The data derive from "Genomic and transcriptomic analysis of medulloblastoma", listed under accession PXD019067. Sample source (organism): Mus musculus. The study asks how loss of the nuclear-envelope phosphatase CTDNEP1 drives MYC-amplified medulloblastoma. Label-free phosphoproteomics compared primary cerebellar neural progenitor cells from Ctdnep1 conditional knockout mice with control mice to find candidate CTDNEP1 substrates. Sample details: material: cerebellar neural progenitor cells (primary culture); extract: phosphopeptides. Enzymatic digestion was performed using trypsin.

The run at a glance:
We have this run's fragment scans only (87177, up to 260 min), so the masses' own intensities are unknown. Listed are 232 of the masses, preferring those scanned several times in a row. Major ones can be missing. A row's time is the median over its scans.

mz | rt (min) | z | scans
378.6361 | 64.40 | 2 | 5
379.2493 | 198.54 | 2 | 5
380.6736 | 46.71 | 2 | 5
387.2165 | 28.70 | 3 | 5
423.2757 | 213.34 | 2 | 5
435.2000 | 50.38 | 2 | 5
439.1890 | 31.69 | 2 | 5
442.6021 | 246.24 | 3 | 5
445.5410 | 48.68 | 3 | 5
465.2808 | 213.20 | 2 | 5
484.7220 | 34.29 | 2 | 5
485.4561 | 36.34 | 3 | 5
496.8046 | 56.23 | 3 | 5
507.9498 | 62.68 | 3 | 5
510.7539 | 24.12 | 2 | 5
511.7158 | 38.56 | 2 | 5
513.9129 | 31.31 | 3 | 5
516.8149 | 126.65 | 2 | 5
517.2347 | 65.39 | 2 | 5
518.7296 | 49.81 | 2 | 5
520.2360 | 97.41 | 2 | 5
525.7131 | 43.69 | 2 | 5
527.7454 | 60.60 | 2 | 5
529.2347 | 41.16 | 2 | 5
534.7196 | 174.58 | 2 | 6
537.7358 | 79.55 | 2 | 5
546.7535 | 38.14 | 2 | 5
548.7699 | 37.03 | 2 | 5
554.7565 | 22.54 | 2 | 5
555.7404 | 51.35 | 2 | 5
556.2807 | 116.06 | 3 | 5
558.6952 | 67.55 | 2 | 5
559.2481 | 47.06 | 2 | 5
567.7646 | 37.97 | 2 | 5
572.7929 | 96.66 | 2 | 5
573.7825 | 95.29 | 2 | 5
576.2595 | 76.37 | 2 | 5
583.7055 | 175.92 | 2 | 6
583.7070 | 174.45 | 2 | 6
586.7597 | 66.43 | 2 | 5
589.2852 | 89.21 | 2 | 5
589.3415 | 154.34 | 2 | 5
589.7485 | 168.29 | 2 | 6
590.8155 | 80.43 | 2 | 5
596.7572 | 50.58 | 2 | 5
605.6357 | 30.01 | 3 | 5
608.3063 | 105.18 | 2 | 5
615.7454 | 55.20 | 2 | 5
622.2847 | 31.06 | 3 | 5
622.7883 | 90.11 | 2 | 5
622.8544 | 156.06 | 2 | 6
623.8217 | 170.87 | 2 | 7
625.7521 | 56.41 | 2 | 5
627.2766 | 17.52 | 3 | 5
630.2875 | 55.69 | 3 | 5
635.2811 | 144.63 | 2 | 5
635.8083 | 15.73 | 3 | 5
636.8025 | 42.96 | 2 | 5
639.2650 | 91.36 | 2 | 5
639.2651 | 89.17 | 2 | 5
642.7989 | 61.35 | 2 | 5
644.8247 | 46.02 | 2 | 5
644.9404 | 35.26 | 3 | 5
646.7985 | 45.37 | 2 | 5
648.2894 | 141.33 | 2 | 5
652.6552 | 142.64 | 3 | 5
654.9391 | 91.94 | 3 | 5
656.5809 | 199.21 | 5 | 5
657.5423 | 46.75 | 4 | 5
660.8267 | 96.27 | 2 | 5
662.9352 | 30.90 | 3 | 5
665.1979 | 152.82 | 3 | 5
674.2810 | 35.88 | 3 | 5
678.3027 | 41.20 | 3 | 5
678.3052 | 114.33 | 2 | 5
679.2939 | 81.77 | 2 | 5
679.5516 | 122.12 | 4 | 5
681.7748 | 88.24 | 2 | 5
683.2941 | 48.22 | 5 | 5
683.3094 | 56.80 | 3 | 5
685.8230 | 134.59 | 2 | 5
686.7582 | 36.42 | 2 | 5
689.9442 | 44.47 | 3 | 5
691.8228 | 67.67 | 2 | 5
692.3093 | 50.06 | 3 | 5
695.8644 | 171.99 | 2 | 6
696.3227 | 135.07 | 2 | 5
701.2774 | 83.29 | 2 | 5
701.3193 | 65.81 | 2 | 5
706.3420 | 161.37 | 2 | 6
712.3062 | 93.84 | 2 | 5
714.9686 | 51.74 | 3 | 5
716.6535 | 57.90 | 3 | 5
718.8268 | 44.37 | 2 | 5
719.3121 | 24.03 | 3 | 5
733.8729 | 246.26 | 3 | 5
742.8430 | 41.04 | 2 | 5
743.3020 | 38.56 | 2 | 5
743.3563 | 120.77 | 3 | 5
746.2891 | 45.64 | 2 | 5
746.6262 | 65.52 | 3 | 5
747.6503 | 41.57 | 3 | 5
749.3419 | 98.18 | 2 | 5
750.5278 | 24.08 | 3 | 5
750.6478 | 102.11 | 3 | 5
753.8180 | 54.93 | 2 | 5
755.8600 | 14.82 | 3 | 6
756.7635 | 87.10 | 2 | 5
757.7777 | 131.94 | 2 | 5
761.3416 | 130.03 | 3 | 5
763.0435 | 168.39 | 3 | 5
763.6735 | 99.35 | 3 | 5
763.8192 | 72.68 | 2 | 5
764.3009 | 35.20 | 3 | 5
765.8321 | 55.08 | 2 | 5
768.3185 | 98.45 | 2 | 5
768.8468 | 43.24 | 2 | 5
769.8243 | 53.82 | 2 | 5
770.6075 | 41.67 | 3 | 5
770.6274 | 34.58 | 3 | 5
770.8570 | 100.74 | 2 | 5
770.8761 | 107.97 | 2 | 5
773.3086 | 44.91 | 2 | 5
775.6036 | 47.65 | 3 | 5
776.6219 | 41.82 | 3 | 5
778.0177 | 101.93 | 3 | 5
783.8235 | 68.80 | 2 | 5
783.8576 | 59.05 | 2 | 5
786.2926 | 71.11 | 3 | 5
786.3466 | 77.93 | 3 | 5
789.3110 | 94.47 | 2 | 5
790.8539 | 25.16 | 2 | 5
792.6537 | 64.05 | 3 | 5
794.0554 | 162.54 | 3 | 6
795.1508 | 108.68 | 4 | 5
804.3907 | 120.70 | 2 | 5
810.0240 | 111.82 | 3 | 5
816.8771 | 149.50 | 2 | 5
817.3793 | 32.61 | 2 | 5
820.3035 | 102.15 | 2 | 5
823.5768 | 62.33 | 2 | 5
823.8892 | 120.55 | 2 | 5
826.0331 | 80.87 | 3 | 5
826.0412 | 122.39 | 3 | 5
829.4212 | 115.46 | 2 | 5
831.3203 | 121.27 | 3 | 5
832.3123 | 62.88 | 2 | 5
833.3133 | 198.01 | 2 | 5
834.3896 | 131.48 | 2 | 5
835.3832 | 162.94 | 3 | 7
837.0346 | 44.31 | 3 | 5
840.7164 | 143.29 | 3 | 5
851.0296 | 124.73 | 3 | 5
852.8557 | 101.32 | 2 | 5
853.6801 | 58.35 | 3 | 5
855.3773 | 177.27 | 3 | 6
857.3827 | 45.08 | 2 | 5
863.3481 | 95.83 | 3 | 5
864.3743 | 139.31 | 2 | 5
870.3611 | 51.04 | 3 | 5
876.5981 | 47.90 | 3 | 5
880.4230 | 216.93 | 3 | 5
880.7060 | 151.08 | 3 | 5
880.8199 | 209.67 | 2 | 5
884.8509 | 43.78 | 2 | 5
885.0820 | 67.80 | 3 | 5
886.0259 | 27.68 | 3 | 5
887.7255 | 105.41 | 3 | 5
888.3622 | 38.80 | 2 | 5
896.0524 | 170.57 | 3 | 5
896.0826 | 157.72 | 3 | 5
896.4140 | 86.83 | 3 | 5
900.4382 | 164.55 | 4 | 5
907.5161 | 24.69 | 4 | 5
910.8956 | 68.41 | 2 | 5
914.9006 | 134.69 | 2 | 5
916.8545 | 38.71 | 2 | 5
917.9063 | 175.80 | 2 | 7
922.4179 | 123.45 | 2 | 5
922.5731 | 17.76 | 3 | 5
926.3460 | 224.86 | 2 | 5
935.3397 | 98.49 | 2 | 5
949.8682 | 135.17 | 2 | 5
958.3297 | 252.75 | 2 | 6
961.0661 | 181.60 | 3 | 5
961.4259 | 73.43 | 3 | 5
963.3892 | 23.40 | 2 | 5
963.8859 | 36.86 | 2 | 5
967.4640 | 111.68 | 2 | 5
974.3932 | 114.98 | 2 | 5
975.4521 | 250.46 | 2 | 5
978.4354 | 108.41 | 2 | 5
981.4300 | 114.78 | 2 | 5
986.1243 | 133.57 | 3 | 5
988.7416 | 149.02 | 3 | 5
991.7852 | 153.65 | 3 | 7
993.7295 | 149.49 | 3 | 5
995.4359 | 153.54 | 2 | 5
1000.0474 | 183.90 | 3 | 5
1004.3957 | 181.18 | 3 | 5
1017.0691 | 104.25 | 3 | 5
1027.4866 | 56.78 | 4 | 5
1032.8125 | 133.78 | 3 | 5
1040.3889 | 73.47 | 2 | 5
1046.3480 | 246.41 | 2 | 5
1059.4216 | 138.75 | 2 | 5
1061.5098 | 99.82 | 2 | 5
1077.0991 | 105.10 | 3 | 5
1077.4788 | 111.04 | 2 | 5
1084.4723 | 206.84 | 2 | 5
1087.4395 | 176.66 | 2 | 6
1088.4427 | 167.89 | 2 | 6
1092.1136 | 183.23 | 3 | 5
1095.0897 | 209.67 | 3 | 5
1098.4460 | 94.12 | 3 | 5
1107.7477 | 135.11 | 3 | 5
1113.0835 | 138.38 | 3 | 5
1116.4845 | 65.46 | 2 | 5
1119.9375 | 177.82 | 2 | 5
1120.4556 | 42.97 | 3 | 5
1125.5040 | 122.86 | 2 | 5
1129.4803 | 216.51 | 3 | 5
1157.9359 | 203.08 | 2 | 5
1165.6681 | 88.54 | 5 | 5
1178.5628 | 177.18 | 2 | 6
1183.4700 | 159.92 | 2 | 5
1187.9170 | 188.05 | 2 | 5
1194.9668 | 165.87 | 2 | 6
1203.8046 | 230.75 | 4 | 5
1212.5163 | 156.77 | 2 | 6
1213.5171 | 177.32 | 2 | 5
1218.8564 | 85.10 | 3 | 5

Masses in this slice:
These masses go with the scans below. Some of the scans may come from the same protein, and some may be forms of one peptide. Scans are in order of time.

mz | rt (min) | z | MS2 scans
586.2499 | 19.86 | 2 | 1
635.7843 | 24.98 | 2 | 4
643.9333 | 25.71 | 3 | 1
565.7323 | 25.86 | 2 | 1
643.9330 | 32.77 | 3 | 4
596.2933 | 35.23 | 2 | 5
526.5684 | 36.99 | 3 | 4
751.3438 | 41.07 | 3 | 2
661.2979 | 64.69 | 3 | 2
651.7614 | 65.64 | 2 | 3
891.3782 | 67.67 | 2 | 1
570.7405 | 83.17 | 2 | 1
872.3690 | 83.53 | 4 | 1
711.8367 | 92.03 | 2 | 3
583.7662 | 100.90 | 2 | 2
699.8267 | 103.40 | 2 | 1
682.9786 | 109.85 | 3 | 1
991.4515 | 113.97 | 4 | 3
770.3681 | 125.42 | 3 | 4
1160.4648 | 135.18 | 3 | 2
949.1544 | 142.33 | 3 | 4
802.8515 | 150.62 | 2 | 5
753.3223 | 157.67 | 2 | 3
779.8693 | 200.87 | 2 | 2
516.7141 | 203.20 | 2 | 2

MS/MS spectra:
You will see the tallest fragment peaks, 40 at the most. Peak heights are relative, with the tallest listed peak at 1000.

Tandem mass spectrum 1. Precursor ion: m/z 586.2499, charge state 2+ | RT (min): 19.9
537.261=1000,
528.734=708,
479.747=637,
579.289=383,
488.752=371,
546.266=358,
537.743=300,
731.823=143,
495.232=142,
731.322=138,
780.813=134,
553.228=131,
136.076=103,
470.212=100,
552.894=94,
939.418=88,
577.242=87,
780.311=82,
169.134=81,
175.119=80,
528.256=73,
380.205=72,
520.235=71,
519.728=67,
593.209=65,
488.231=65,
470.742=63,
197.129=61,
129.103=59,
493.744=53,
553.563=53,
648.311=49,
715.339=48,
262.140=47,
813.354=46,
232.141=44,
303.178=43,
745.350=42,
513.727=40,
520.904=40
Suggested sequence: DGPRS[Phospho]PSYGR 99%
From: Serine/arginine-rich splicing factor 1 (Srsf1, Q6PDM2)
Fragment assignments:
p-H3PO4++ 537.261
y9++ 528.734
y9-H3PO4++ 479.747
y5 579.289
b5-H3PO4 495.232
imm(Y) 136.076
p-H2O++ 577.242
y1 175.119
y9-H2O++ iso1 520.235
y9-H2O++ 519.728
b5 593.209
y6-H3PO4 648.311
y2 232.141

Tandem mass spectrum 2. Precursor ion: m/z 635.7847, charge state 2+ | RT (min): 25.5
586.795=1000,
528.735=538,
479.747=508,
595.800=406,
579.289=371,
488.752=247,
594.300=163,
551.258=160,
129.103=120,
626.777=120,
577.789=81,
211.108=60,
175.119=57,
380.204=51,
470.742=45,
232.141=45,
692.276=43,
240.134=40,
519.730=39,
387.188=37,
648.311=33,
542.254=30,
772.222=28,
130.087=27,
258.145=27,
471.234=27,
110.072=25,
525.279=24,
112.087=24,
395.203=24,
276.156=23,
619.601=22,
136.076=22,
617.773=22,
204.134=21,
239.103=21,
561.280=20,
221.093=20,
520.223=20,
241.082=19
Against scan 1, the neutral mass is about 99.07 Da heavier. Shared peaks include scan 1's y1, y2, y5 and y9++. Moved by the same mass: that scan's b5 to 692.276 (b6 here).
Suggested sequence: VDGPRS[Phospho]PSYGR 99%
From: Serine/arginine-rich splicing factor 1 (Srsf1, Q6PDM2)
Fragment assignments:
p-H3PO4++ 586.795
y9++ 528.735
y9-H3PO4++ 479.747
y5 579.289
b6-H3PO4 594.300
p-H2O++ 626.777
y1 175.119
y2 232.141
b6 692.276
y9-H2O++ 519.730
y6-H3PO4 648.311
b5 525.279
imm(R-NH3) 112.087
y3 395.203
imm(Y) 136.076
y5-H2O 561.280
int YG 221.093

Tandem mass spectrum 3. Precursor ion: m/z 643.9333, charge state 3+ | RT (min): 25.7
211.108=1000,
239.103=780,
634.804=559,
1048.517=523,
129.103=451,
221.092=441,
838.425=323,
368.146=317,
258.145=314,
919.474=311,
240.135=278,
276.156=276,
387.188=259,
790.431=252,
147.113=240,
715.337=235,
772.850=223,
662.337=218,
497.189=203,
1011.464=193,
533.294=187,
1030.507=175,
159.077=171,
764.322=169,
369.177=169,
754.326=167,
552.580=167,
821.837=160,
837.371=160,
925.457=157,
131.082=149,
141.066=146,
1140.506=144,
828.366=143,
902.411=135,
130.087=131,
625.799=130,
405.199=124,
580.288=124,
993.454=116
Suggested sequence: GTEDGSGS[Phospho]PHSPPHLC[Carbamidomethyl]SK 75%; else GTEDGS[Phospho]GSPHSPPHLC[Carbamidomethyl]SK 15%
From: Serine/threonine-protein kinase WNK1 (Wnk1, P83741)
Fragment assignments, taking the likeliest candidate:
y1-H2O 129.103
y7 838.425
y1 147.113
y14-H3PO4++ 715.337
y15-H3PO4++ 772.850
b2 159.077
y14++ 764.322
y15++ 821.837
y16-H3PO4++ 837.371
y8 925.457
a2 131.082
b2-H2O 141.066
y1-NH3 130.087
y10++ 580.288

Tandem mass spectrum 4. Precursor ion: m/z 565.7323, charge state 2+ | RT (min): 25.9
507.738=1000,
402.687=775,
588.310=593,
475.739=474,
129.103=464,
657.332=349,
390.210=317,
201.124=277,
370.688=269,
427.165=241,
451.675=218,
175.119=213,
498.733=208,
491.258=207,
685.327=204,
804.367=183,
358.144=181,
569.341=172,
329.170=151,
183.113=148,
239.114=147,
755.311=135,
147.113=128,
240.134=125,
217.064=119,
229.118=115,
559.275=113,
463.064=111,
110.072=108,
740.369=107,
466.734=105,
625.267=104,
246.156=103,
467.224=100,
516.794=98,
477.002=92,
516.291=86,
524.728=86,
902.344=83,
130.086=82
Suggested sequence: EVM[Oxidation]S[Phospho]PTGSAR 99%
From: RNA-binding protein Musashi homolog 1 (Msi1, Q61474)
Fragment assignments:
y8-H3PO4++ 402.687
y6 588.310
y7-H3PO4 657.332
y4 390.210
a2 201.124
y8++ 451.675
y1 175.119
y5 491.258
y8-H3PO4 804.367
b3-H2O 358.144
y7-H3PO4++ 329.170
y7 755.311
b2 229.118
y2 246.156
y8 902.344

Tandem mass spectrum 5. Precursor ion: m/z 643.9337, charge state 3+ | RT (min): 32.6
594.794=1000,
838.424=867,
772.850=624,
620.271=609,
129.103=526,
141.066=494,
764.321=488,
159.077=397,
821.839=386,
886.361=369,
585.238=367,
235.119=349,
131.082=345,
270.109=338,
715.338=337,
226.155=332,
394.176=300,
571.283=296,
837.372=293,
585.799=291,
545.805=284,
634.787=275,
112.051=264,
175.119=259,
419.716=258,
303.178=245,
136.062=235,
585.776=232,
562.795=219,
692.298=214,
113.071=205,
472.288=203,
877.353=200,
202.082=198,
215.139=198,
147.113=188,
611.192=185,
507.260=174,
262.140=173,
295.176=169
Suggested sequence: GTEDGSGSPHS[Phospho]PPHLC[Carbamidomethyl]SK 98%
From: Serine/threonine-protein kinase WNK1 (Wnk1, P83741)
Fragment assignments:
y7 838.424
y15-H3PO4++ 772.850
y10++ 620.271
y1-H2O 129.103
b2-H2O 141.066
y14++ 764.321
b2 159.077
y15++ 821.839
y16++ 886.361
int PH 235.119
a2 131.082
b3-H2O 270.109
y14-H3PO4++ 715.338
y3 394.176
y10-H3PO4++ 571.283
y16-H3PO4++ 837.372
y7++ 419.716
y12++ 692.298
y16-H2O++ 877.353
int GSG 202.082
y1 147.113
y4 507.260

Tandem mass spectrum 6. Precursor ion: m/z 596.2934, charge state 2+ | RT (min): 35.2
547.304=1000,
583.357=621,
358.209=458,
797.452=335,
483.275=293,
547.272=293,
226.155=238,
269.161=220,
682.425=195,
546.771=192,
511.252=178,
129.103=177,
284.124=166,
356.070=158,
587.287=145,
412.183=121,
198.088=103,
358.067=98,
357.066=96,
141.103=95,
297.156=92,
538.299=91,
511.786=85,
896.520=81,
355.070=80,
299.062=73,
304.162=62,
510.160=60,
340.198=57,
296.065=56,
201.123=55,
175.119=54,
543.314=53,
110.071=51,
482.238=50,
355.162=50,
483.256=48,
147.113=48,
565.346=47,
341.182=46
Suggested sequence: AGS[Phospho]VDVPKPNK 99%
From: 28S rRNA (cytosine-C(5))-methyltransferase (Nop2, Q922K7)
Fragment assignments:
p-H3PO4++ 547.304
y5 583.357
y3 358.209
y7 797.452
y9-H3PO4++ 483.275
int PK 226.155
y6 682.425
b6-H3PO4 511.252
y1-H2O 129.103
p-H2O++ 587.287
b5-H3PO4 412.183
b3-H3PO4 198.088
b4-H3PO4 297.156
y10-H3PO4++ 511.786
y8 896.520
b5 510.160
y3-H2O 340.198
b3 296.065
y1 147.113
y3-NH3 341.182

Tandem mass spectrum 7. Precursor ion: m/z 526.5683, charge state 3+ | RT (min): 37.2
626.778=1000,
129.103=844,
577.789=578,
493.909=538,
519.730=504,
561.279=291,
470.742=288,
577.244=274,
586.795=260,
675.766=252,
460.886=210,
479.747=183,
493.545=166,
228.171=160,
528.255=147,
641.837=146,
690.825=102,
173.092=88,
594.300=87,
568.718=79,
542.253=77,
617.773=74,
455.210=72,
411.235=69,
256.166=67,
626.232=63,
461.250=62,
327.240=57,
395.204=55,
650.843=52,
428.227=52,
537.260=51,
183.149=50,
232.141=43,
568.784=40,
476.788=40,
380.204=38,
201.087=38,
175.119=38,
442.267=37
Compared with scan 2, this peptide measures about 307.13 Da heavier. Recurring here: scan 2's y1, y2 and y3.
Suggested sequence: VKVDGPRS[Phospho]PS[Phospho]YGR 99%
From: Serine/arginine-rich splicing factor 1 (Srsf1, Q6PDM2)
Fragment assignments:
y11-H3PO4++ 626.778
p-H3PO4+++ 493.909
y9-H3PO4++ 519.730
y5-H3PO4 561.279
y10-H3PO4++ 577.244
y11++ 675.766
y12+++ 493.545
b2 228.171
y12-H3PO4++ 690.825
y9++ 568.718
b8-H3PO4++ 411.235
y10++ 626.232
b3 327.240
y3 395.204
y2 232.141
y1 175.119
b4 442.267

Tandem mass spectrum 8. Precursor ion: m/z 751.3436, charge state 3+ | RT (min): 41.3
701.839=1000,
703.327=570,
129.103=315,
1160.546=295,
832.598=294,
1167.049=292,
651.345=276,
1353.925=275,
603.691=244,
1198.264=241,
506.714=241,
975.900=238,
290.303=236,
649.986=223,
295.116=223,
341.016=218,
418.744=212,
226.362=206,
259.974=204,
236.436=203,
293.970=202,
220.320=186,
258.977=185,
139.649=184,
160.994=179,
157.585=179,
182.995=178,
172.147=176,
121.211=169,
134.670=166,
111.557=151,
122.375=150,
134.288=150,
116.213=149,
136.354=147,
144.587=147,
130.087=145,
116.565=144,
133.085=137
Suggested sequence: no reliable match

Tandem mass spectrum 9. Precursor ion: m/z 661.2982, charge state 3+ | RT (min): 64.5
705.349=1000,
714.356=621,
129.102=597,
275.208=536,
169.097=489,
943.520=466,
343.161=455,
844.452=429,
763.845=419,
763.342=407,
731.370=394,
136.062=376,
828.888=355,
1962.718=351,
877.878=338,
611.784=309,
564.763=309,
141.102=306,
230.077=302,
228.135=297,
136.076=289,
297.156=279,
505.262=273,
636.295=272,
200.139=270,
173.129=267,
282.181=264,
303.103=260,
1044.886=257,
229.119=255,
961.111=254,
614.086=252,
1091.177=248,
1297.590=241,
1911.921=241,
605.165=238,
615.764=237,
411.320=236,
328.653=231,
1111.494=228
Suggested sequence: GGIDNPAITS[Phospho]DQEVDDKK 45%; else GGIDNPAIT[Phospho]SDQEVDDKK 45%
From: Rho GTPase-activating protein 5 (Arhgap5, P97393)
Fragment assignments, taking the likeliest candidate:
y13-H3PO4++ 714.356
y1-H2O 129.102
y2 275.208
b4 343.161
y13++ iso1 763.845
y13++ 763.342
y15-H3PO4++ 828.888
y15++ 877.878
b3 228.135
y4 505.262
a3 200.139
int PAI 282.181

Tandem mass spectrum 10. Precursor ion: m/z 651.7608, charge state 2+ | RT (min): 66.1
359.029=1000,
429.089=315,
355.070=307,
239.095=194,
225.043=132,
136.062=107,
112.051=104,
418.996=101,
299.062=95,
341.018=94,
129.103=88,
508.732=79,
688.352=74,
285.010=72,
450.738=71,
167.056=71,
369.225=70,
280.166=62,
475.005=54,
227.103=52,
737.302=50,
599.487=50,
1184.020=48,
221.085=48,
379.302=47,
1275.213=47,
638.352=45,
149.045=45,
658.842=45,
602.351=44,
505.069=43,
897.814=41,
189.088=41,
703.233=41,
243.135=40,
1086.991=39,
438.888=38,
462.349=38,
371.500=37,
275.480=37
Suggested sequence: STS[Phospho]PINSS[Phospho]PPR 75%; else STS[Phospho]PINS[Phospho]SPPR 15%
From: DNA polymerase zeta catalytic subunit (Rev3l, Q61493)
Fragment assignments, taking the likeliest candidate:
y9-H3PO4++ 508.732
y3 369.225
y6 737.302
b2 189.088

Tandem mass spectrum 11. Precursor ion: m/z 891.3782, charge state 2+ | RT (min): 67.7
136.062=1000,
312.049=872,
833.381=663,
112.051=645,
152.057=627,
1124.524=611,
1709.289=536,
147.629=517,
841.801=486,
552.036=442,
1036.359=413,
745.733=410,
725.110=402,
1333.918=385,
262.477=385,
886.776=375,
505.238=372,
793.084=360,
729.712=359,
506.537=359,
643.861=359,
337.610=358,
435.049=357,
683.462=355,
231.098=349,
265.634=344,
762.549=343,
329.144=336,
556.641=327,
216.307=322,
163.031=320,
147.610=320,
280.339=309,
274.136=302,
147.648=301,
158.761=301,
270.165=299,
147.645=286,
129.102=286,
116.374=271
Suggested sequence: none found

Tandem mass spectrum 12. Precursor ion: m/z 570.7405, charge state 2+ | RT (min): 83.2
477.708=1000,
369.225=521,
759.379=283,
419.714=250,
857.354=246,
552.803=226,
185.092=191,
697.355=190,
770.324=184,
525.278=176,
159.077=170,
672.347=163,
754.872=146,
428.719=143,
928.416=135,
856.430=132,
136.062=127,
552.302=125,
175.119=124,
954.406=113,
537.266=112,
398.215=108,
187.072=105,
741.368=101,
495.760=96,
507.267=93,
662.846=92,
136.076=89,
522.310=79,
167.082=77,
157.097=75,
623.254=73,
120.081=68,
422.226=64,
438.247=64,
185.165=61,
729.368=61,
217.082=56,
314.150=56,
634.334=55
Suggested sequence: DAPSFSS[Phospho]PPR 98%
From: TRIO and F-actin-binding protein (Triobp, Q99KW3)
Fragment assignments:
y8++ 477.708
y3 369.225
y7-H3PO4 759.379
y7 857.354
int PS 185.092
y6 770.324
y5-H3PO4 525.278
a2 159.077
y6-H3PO4 672.347
y8-H3PO4++ 428.719
y8-H3PO4 856.430
y1 175.119
y8 954.406
b2 187.072
int PS-H2O 167.082
int PS-CO 157.097
y5 623.254
imm(F) 120.081
y4-H3PO4 438.247

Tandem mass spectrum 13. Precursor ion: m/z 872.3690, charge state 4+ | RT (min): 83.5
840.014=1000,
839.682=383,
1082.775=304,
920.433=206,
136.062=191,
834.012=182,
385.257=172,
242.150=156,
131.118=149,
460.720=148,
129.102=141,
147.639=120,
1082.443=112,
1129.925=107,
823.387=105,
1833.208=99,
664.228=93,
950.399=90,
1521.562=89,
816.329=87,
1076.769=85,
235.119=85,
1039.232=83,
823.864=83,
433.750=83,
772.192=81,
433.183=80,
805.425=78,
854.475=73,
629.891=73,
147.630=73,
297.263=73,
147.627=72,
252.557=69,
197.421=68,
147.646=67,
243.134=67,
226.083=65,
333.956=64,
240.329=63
Suggested sequence: LQGPQGDSHQAC[Carbamidomethyl]SQEPHS[Phospho]PSSAEAPYC[Carbamidomethyl]DLPR 30%; else LQGPQGDSHQAC[Carbamidomethyl]SQEPHSPSS[Phospho]AEAPYC[Carbamidomethyl]DLPR 10%; else LQGPQGDSHQAC[Carbamidomethyl]SQEPHSPS[Phospho]SAEAPYC[Carbamidomethyl]DLPR 10%; else LQGPQGDSHQAC[Carbamidomethyl]S[Phospho]QEPHSPSSAEAPYC[Carbamidomethyl]DLPR 5%
From: TRIO and F-actin-binding protein (Triobp, Q99KW3), if the peptide is right
Fragment assignments, taking the likeliest candidate:
y29+++ iso1 1082.775
b9 920.433
y3 385.257
b2 242.150
b9++ 460.720
y29+++ 1082.443
y6 823.387

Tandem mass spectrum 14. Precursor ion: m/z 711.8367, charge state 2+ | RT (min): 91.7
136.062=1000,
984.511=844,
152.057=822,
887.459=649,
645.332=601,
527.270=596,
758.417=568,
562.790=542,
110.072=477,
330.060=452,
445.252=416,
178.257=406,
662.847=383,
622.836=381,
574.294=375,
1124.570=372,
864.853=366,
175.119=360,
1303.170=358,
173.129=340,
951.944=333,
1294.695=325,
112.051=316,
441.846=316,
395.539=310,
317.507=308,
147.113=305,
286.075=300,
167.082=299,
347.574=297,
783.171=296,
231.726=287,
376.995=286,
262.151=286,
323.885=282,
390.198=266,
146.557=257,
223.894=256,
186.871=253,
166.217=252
Suggested sequence: VTAS[Phospho]PELAEAAAGR 99%
From: Ubiquitin carboxyl-terminal hydrolase MINDY-2 (Mindy2, Q6PDI6)
Fragment assignments:
y10 984.511
y9 887.459
y7 645.332
y11-H3PO4++ 527.270
y8 758.417
y12-H3PO4++ 562.790
y5 445.252
p-H3PO4++ 662.847
y6 574.294
y12-H3PO4 1124.570
y1 175.119
a2 173.129

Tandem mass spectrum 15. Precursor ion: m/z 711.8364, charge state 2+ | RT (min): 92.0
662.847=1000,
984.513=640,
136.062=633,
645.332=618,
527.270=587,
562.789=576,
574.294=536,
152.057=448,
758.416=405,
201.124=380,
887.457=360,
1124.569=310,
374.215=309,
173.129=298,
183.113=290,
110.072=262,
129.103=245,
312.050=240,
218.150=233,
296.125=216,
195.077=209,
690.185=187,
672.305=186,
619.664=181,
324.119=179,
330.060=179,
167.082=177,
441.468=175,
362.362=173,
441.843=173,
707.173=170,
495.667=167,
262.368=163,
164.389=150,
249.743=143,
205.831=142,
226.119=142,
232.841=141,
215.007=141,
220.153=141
The same precursor as scan 14 and at about the same time. Recurring here: scan 14's y6, y7, y8, y9 and y10.
Suggested sequence: VTAS[Phospho]PELAEAAAGR 99%
From: Ubiquitin carboxyl-terminal hydrolase MINDY-2 (Mindy2, Q6PDI6)
Fragment assignments:
p-H3PO4++ 662.847
y10 984.513
y7 645.332
y11-H3PO4++ 527.270
y12-H3PO4++ 562.789
y6 574.294
y8 758.416
b2 201.124
y9 887.457
y12-H3PO4 1124.569
y4 374.215
a2 173.129
b2-H2O 183.113

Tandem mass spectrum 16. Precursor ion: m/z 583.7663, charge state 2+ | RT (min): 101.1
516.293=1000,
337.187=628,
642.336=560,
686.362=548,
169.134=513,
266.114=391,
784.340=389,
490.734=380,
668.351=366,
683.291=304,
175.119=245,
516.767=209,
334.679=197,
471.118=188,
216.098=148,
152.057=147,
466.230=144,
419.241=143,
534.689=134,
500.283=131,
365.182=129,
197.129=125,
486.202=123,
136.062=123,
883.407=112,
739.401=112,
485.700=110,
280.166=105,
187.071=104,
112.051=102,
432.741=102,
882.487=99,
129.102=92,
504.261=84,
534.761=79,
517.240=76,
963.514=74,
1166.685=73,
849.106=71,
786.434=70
Suggested sequence: EGPVTS[Phospho]PPFR 98%
From: Serine/threonine-protein kinase WNK1 (Wnk1, P83741)
Fragment assignments:
y4 516.293
y6-H3PO4 686.362
int PV-CO 169.134
b3-H2O 266.114
y6 784.340
y8++ 490.734
y5 683.291
y1 175.119
b5-H2O 466.230
y3 419.241
b4-H2O 365.182
int PV 197.129
y7 883.407
b2 187.071
y8-H3PO4 882.487

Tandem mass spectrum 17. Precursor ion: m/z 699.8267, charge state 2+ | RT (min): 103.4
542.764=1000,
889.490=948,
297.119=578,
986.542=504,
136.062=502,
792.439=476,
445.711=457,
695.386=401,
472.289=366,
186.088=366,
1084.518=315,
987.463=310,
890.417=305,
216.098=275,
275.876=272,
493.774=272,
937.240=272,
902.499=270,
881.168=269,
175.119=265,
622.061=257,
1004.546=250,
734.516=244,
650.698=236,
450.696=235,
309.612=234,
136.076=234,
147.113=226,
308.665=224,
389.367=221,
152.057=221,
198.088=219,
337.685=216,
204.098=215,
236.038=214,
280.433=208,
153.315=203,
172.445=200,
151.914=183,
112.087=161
Suggested sequence: [Acetyl]-GSQPPPPGS[Phospho]PLSR 99%
From: E3 ubiquitin-protein ligase Topors (Topors, Q80Z37)
Fragment assignments:
y10++ 542.764
y9-H3PO4 889.490
b3-H2O 297.119
y10-H3PO4 986.542
y8-H3PO4 792.439
y8++ 445.711
y7-H3PO4 695.386
y4 472.289
y10 1084.518
y9 987.463
y8 890.417
int SQ 216.098
y10-H3PO4++ 493.774
y1 175.119
int SQ-H2O 198.088
imm(R-NH3) 112.087

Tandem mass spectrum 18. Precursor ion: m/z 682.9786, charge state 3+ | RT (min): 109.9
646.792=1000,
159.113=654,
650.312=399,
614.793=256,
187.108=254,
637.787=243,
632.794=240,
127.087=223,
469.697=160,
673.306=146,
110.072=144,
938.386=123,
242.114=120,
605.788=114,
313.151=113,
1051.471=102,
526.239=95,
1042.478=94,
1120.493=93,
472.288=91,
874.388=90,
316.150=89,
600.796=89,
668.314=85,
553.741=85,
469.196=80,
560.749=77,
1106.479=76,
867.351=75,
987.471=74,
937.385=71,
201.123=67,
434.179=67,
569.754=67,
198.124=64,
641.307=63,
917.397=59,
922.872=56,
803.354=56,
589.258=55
Suggested sequence: none found

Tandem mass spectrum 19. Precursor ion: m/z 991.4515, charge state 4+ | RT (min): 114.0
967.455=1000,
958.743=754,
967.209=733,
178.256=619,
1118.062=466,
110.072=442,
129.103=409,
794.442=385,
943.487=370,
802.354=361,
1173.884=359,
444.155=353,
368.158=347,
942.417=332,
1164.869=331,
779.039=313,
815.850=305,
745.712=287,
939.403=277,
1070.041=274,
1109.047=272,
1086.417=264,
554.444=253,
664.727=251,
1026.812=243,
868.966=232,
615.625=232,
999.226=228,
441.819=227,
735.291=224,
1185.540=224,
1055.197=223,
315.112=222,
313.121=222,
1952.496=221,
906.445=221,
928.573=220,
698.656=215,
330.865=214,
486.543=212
Suggested sequence: GPC[Carbamidomethyl]EPGHQITETGEHPPLAATGELPREESVES[Phospho]DVEK 30%; else GPC[Carbamidomethyl]EPGHQITETGEHPPLAATGELPREES[Phospho]VESDVEK 25%
From: Protein ITPRID2 (Itprid2, Q922B9), if the peptide is right
Fragment assignments, taking the likeliest candidate:
y21-H3PO4++ 1118.062
imm(H) 110.072
y1-H2O 129.103
y32+++ 1173.884
b4 444.155
y16++ 942.417
b15++ 815.850
b29+++ 1026.812
b7 735.291
b3 315.112

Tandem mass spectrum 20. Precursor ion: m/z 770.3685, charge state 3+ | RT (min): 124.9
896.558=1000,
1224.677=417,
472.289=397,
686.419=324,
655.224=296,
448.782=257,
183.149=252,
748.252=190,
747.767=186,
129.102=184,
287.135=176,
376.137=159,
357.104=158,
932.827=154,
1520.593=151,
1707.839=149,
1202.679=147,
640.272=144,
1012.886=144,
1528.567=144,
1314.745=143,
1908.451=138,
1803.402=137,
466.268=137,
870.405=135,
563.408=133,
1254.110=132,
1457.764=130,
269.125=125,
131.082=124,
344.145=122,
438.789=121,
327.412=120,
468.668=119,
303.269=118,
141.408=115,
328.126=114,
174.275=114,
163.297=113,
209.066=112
Suggested sequence: SAQASS[Phospho]SEKEPC[Carbamidomethyl]APLTIPSIR 35%; else SAQAS[Phospho]SSEKEPC[Carbamidomethyl]APLTIPSIR 25%; else SAQASSS[Phospho]EKEPC[Carbamidomethyl]APLTIPSIR 25%
From: Protein ITPRID2 (Itprid2, Q922B9)
Fragment assignments, taking the likeliest candidate:
y8 896.558
y11 1224.677
y4 472.289
y6 686.419
y8++ 448.782
b3 287.135
b3-H2O 269.125
a2 131.082

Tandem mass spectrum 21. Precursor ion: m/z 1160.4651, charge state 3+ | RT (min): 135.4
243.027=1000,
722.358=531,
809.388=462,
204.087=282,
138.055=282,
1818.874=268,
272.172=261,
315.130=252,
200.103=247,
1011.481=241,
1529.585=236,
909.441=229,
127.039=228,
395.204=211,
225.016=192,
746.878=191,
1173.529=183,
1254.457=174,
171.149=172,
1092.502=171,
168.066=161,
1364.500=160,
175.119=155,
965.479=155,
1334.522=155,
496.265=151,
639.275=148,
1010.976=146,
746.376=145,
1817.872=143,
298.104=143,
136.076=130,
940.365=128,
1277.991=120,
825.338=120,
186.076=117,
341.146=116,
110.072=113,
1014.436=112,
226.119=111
Suggested sequence: AQDATAGVLWNEEDT[Phospho]DEDEDDDGVSPESHPR 85%
From: 28S rRNA (cytosine-C(5))-methyltransferase (Nop2, Q922K7)
Fragment assignments:
y6 722.358
y7 809.388
y2 272.172
b3 315.130
b2 200.103
y1 175.119
y9 965.479
y23-H3PO4++ 1334.522
y4 496.265
b3-NH3 298.104
y22-H3PO4++ 1277.991
imm(H) 110.072

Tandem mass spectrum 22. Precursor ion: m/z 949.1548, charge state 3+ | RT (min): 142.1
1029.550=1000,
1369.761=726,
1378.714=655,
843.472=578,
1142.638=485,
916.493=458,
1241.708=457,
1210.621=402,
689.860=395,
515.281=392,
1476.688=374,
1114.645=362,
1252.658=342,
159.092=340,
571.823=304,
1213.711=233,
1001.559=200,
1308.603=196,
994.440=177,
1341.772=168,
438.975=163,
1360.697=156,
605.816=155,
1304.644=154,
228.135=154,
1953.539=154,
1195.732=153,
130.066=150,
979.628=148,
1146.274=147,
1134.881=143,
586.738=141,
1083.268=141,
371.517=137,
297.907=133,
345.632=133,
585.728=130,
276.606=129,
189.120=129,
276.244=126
Suggested sequence: LIRPEYAWIVQPASGAVSDRPGAS[Phospho]PK 80%; else LIRPEYAWIVQPASGAVS[Phospho]DRPGASPK 10%
From: Nuclear pore complex protein Nup160 (Nup160, Q9Z0W3)
Fragment assignments, taking the likeliest candidate:
b8 1029.550
b11 1369.761
y15-H3PO4 1378.714
b7 843.472
b9 1142.638
p-H3PO4+++ 916.493
b10 1241.708
y13-H3PO4 1210.621
y15-H3PO4++ 689.860
b8++ 515.281
y15 1476.688
a9 1114.645
b24-H3PO4++ 1252.658
imm(W) 159.092
b9++ 571.823
a10 1213.711
a8 1001.559
y13 1308.603
y9 994.440
a11 1341.772
y13-H3PO4++ 605.816
int VQ 228.135

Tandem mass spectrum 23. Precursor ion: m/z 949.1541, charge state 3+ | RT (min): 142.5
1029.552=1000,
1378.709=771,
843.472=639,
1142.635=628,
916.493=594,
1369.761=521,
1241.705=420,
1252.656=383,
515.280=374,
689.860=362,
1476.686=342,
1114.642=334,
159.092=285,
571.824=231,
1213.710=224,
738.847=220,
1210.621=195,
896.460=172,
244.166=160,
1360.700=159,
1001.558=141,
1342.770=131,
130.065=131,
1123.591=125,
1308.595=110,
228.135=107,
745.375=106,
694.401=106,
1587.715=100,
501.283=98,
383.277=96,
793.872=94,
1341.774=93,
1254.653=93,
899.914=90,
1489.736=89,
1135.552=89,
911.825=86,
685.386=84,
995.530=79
Suggested sequence: LIRPEYAWIVQPASGAVSDRPGAS[Phospho]PK 90%
From: Nuclear pore complex protein Nup160 (Nup160, Q9Z0W3)
Fragment assignments:
b8 1029.552
y15-H3PO4 1378.709
b7 843.472
b9 1142.635
p-H3PO4+++ 916.493
b11 1369.761
b10 1241.705
b24-H3PO4++ 1252.656
b8++ 515.280
y15-H3PO4++ 689.860
y15 1476.686
a9 1114.642
imm(W) 159.092
b9++ 571.824
a10 1213.710
y15++ 738.847
y13-H3PO4 1210.621
y9-H3PO4 896.460
y2 244.166
a8 1001.558
a11 iso1 1342.770
y12-H3PO4 1123.591
y13 1308.595
int VQ 228.135
y7-H3PO4 694.401
y16-NH3 1587.715
b3 383.277
y16-H2O++ 793.872
a11 1341.774
b11++ 685.386
y10-H3PO4 995.530

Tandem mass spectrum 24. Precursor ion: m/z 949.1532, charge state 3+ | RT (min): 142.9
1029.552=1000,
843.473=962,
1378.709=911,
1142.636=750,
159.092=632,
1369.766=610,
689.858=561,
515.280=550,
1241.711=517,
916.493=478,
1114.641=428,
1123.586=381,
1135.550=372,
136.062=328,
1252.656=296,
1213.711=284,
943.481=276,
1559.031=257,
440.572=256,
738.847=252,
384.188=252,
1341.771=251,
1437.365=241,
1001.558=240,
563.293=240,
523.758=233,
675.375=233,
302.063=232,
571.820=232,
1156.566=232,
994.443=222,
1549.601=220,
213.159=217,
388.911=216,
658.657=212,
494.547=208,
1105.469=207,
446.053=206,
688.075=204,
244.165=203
Same precursor as scan 23 and at about the same time. Shared peaks include scan 23's b8, b8++, b9, b9++, b10, b11, y2 and y15++.
Suggested sequence: LIRPEYAWIVQPASGAVSDRPGAS[Phospho]PK 75%; else LIRPEYAWIVQPASGAVS[Phospho]DRPGASPK 10%
From: Nuclear pore complex protein Nup160 (Nup160, Q9Z0W3)
Fragment assignments, taking the likeliest candidate:
b8 1029.552
b7 843.473
y15-H3PO4 1378.709
b9 1142.636
imm(W) 159.092
b11 1369.766
y15-H3PO4++ 689.858
b8++ 515.280
b10 1241.711
p-H3PO4+++ 916.493
a9 1114.641
y12-H3PO4 1123.586
b24-H3PO4++ 1252.656
a10 1213.711
p-NH3+++ 943.481
y15++ 738.847
int QPAS 384.188
a11 1341.771
a8 1001.558
b9++ 571.820
y9 994.443
int IV 213.159
y2 244.165

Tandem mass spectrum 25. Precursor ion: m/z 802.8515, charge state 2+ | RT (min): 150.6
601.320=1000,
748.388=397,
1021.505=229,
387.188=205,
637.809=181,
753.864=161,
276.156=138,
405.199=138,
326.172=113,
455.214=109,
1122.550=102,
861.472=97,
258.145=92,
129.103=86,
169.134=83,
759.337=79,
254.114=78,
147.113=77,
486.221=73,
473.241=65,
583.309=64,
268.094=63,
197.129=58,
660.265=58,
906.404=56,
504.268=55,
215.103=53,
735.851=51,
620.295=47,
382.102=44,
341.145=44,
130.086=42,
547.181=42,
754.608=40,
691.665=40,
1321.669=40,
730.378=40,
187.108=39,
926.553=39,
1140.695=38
Suggested sequence: VDS[Phospho]TTC[Carbamidomethyl]LFPVEEK 90%; else VDST[Phospho]TC[Carbamidomethyl]LFPVEEK 10%
From: Glutamine--fructose-6-phosphate aminotransferase [isomerizing] 1 (Gfpt1, P47856)
Fragment assignments, taking the likeliest candidate:
y5 601.320
y6 748.388
y8 1021.505
y3-H2O 387.188
p-H3PO4++ 753.864
y2 276.156
y3 405.199
int PVE 326.172
int PVEE 455.214
y9 1122.550
y7 861.472
y2-H2O 258.145
y1-H2O 129.103
int PV-CO 169.134
b7-H3PO4 759.337
y1 147.113
b5-H3PO4 486.221
int FPVE 473.241
y5-H2O 583.309
int PV 197.129
b8-H3PO4 906.404
y4 504.268
b2 215.103
b3 382.102
y1-NH3 130.086
y6-H2O 730.378
a2 187.108

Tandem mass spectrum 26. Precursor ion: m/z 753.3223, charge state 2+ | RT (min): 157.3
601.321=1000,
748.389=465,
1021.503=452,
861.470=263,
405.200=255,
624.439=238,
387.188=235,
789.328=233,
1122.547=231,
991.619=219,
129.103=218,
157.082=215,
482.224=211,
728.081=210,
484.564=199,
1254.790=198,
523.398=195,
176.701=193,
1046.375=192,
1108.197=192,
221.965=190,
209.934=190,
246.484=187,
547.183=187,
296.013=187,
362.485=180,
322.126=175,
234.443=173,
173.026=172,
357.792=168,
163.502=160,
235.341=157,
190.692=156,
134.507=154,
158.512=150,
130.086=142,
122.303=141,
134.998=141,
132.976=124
Against scan 25, the neutral mass is about 99.06 Da lighter. Recurring here: that scan's y3, y5, y6, y7, y8 and y9.
Suggested sequence: DS[Phospho]TTC[Carbamidomethyl]LFPVEEK 80%; else DST[Phospho]TC[Carbamidomethyl]LFPVEEK 10%
From: Glutamine--fructose-6-phosphate aminotransferase [isomerizing] 1 (Gfpt1, P47856)
Fragment assignments, taking the likeliest candidate:
y5 601.321
y6 748.389
y8 1021.503
y7 861.470
y3 405.200
y3-H2O 387.188
y9 1122.547
y1-H2O 129.103
b5-H3PO4 547.183
y1-NH3 130.086

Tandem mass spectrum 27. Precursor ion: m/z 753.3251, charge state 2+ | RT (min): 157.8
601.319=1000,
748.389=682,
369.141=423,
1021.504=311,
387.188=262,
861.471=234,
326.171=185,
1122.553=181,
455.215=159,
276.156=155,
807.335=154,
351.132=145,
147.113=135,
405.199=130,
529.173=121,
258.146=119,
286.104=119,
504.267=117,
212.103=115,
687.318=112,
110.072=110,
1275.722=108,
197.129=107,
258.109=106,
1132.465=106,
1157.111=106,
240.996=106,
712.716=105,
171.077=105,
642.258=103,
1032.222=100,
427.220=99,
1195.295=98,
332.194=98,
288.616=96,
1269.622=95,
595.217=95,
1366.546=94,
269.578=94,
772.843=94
Against scan 25, the neutral mass is about 99.05 Da lighter. Recurring here: that scan's y2, y3, y4, y5, y6, y7, y8 and y9.
Suggested sequence: DS[Phospho]TTC[Carbamidomethyl]LFPVEEK 75%; else DST[Phospho]TC[Carbamidomethyl]LFPVEEK 15%
From: Glutamine--fructose-6-phosphate aminotransferase [isomerizing] 1 (Gfpt1, P47856)
Fragment assignments, taking the likeliest candidate:
y5 601.319
y6 748.389
y8 1021.504
y3-H2O 387.188
y7 861.471
int PVE 326.171
y9 1122.553
int PVEE 455.215
y2 276.156
b7-H3PO4 807.335
y1 147.113
y3 405.199
y2-H2O 258.146
b3-H3PO4 286.104
y4 504.267
int PV 197.129

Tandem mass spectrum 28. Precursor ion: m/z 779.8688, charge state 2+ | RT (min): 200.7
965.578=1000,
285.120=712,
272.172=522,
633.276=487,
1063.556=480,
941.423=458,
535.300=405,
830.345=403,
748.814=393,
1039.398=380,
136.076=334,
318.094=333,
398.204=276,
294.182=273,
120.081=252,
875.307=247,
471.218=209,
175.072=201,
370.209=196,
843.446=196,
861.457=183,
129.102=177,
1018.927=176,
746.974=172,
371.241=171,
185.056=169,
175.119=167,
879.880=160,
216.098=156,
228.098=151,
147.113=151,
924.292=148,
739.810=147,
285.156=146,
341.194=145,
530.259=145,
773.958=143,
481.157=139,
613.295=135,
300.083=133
Suggested sequence: SQS[Phospho]LPTTLLS[Phospho]PVR 50%; else S[Phospho]QSLPTTLLS[Phospho]PVR 30%
From: Protein ITPRID2 (Itprid2, Q922B9)
Fragment assignments, taking the likeliest candidate:
y9-H3PO4 965.578
b3-H3PO4 285.120
y9 1063.556
b4-H3PO4 398.204
y3 371.241
y1 175.119
b2 216.098

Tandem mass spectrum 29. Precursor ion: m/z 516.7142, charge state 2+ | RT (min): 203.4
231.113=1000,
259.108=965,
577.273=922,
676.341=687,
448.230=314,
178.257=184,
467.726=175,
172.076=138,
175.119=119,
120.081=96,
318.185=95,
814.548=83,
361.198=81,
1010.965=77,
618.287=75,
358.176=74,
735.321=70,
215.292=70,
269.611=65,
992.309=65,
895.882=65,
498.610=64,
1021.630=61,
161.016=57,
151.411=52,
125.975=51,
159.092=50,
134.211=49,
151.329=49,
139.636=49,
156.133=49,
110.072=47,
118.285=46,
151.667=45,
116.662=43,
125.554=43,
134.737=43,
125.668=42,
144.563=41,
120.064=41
Suggested sequence: [Acetyl]-S[Phospho]FVESWR 99%
From: ADP-ribosylation factor-like protein 6-interacting protein 6 (Arl6ip6, Q8BH07)
Fragment assignments:
b2-H3PO4 259.108
y4 577.273
y5 676.341
y3 448.230
p-H3PO4++ 467.726
y1 175.119
imm(F) 120.081
y2 361.198
b3-H3PO4 358.176
imm(W) 159.092

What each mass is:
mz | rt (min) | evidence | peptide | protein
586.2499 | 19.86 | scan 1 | DGPRS[Phospho]PSYGR | Srsf1
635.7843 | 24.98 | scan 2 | VDGPRS[Phospho]PSYGR | Srsf1
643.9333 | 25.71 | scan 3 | GTEDGSGS[Phospho]PHSPPHLC[Carbamidomethyl]SK (site uncertain) | Wnk1
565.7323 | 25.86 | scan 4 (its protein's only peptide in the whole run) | EVM[Oxidation]S[Phospho]PTGSAR | Msi1 (rests on one peptide)
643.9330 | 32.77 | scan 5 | GTEDGSGSPHS[Phospho]PPHLC[Carbamidomethyl]SK | Wnk1
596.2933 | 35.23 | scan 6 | AGS[Phospho]VDVPKPNK | Nop2
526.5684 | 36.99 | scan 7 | VKVDGPRS[Phospho]PS[Phospho]YGR | Srsf1
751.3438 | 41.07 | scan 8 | no label | -
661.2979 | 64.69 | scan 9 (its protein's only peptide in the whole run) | GGIDNPAITS[Phospho]DQEVDDKK (site uncertain) | Arhgap5 (rests on one peptide)
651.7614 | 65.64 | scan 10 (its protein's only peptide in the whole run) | STS[Phospho]PINSS[Phospho]PPR (site uncertain) | Rev3l (rests on one peptide)
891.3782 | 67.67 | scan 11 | no label | -
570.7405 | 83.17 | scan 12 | DAPSFSS[Phospho]PPR | Triobp
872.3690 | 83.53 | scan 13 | LQGPQGDSHQAC[Carbamidomethyl]SQEPHS[Phospho]PSSAEAPYC[Carbamidomethyl]DLPR (only a guess) | Triobp, if the peptide is right
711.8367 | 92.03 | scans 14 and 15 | VTAS[Phospho]PELAEAAAGR | Mindy2
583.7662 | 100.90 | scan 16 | EGPVTS[Phospho]PPFR | Wnk1
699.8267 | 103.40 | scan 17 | [Acetyl]-GSQPPPPGS[Phospho]PLSR | Topors
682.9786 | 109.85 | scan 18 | no label | -
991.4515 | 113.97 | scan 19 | GPC[Carbamidomethyl]EPGHQITETGEHPPLAATGELPREESVES[Phospho]DVEK (only a guess) | Itprid2, if the peptide is right
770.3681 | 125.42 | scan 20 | SAQASS[Phospho]SEKEPC[Carbamidomethyl]APLTIPSIR (site uncertain) | Itprid2
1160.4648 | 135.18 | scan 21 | AQDATAGVLWNEEDT[Phospho]DEDEDDDGVSPESHPR | Nop2
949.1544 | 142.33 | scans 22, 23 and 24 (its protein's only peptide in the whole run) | LIRPEYAWIVQPASGAVSDRPGAS[Phospho]PK | Nup160 (rests on one peptide)
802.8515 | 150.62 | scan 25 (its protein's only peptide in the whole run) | VDS[Phospho]TTC[Carbamidomethyl]LFPVEEK (site uncertain) | Gfpt1 (rests on one peptide)
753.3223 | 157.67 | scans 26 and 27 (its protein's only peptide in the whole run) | DS[Phospho]TTC[Carbamidomethyl]LFPVEEK (site uncertain) | Gfpt1 (rests on one peptide)
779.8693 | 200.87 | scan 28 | SQS[Phospho]LPTTLLS[Phospho]PVR (site uncertain) | Itprid2
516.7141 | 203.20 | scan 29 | [Acetyl]-S[Phospho]FVESWR | Arl6ip6

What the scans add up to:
- Scans 1, 2 and 7: 3 peptides of Serine/arginine-rich splicing factor 1 (Srsf1, Q6PDM2). These scans cover residues 192-204 of its 248 residues.
- Scans 3, 5 and 16: 2 peptides of Serine/threonine-protein kinase WNK1 (Wnk1, P83741). These scans cover residues 1968-1977 and 2017-2034 of its 2377 residues.
- Scans 6 and 21: 2 peptides of 28S rRNA (cytosine-C(5))-methyltransferase (Nop2, Q922K7). These scans cover residues 57-67 and 155-185 of its 793 residues.
- Scans 20 and 28: 2 peptides of Protein ITPRID2 (Itprid2, Q922B9). These scans cover residues 436-456 and 736-748 of its 1252 residues. Scan 19 may belong here too.
- Scans 25, 26 and 27: 2 peptides of Glutamine--fructose-6-phosphate aminotransferase [isomerizing] 1 (Gfpt1, P47856). These scans cover residues 257-269 of its 697 residues.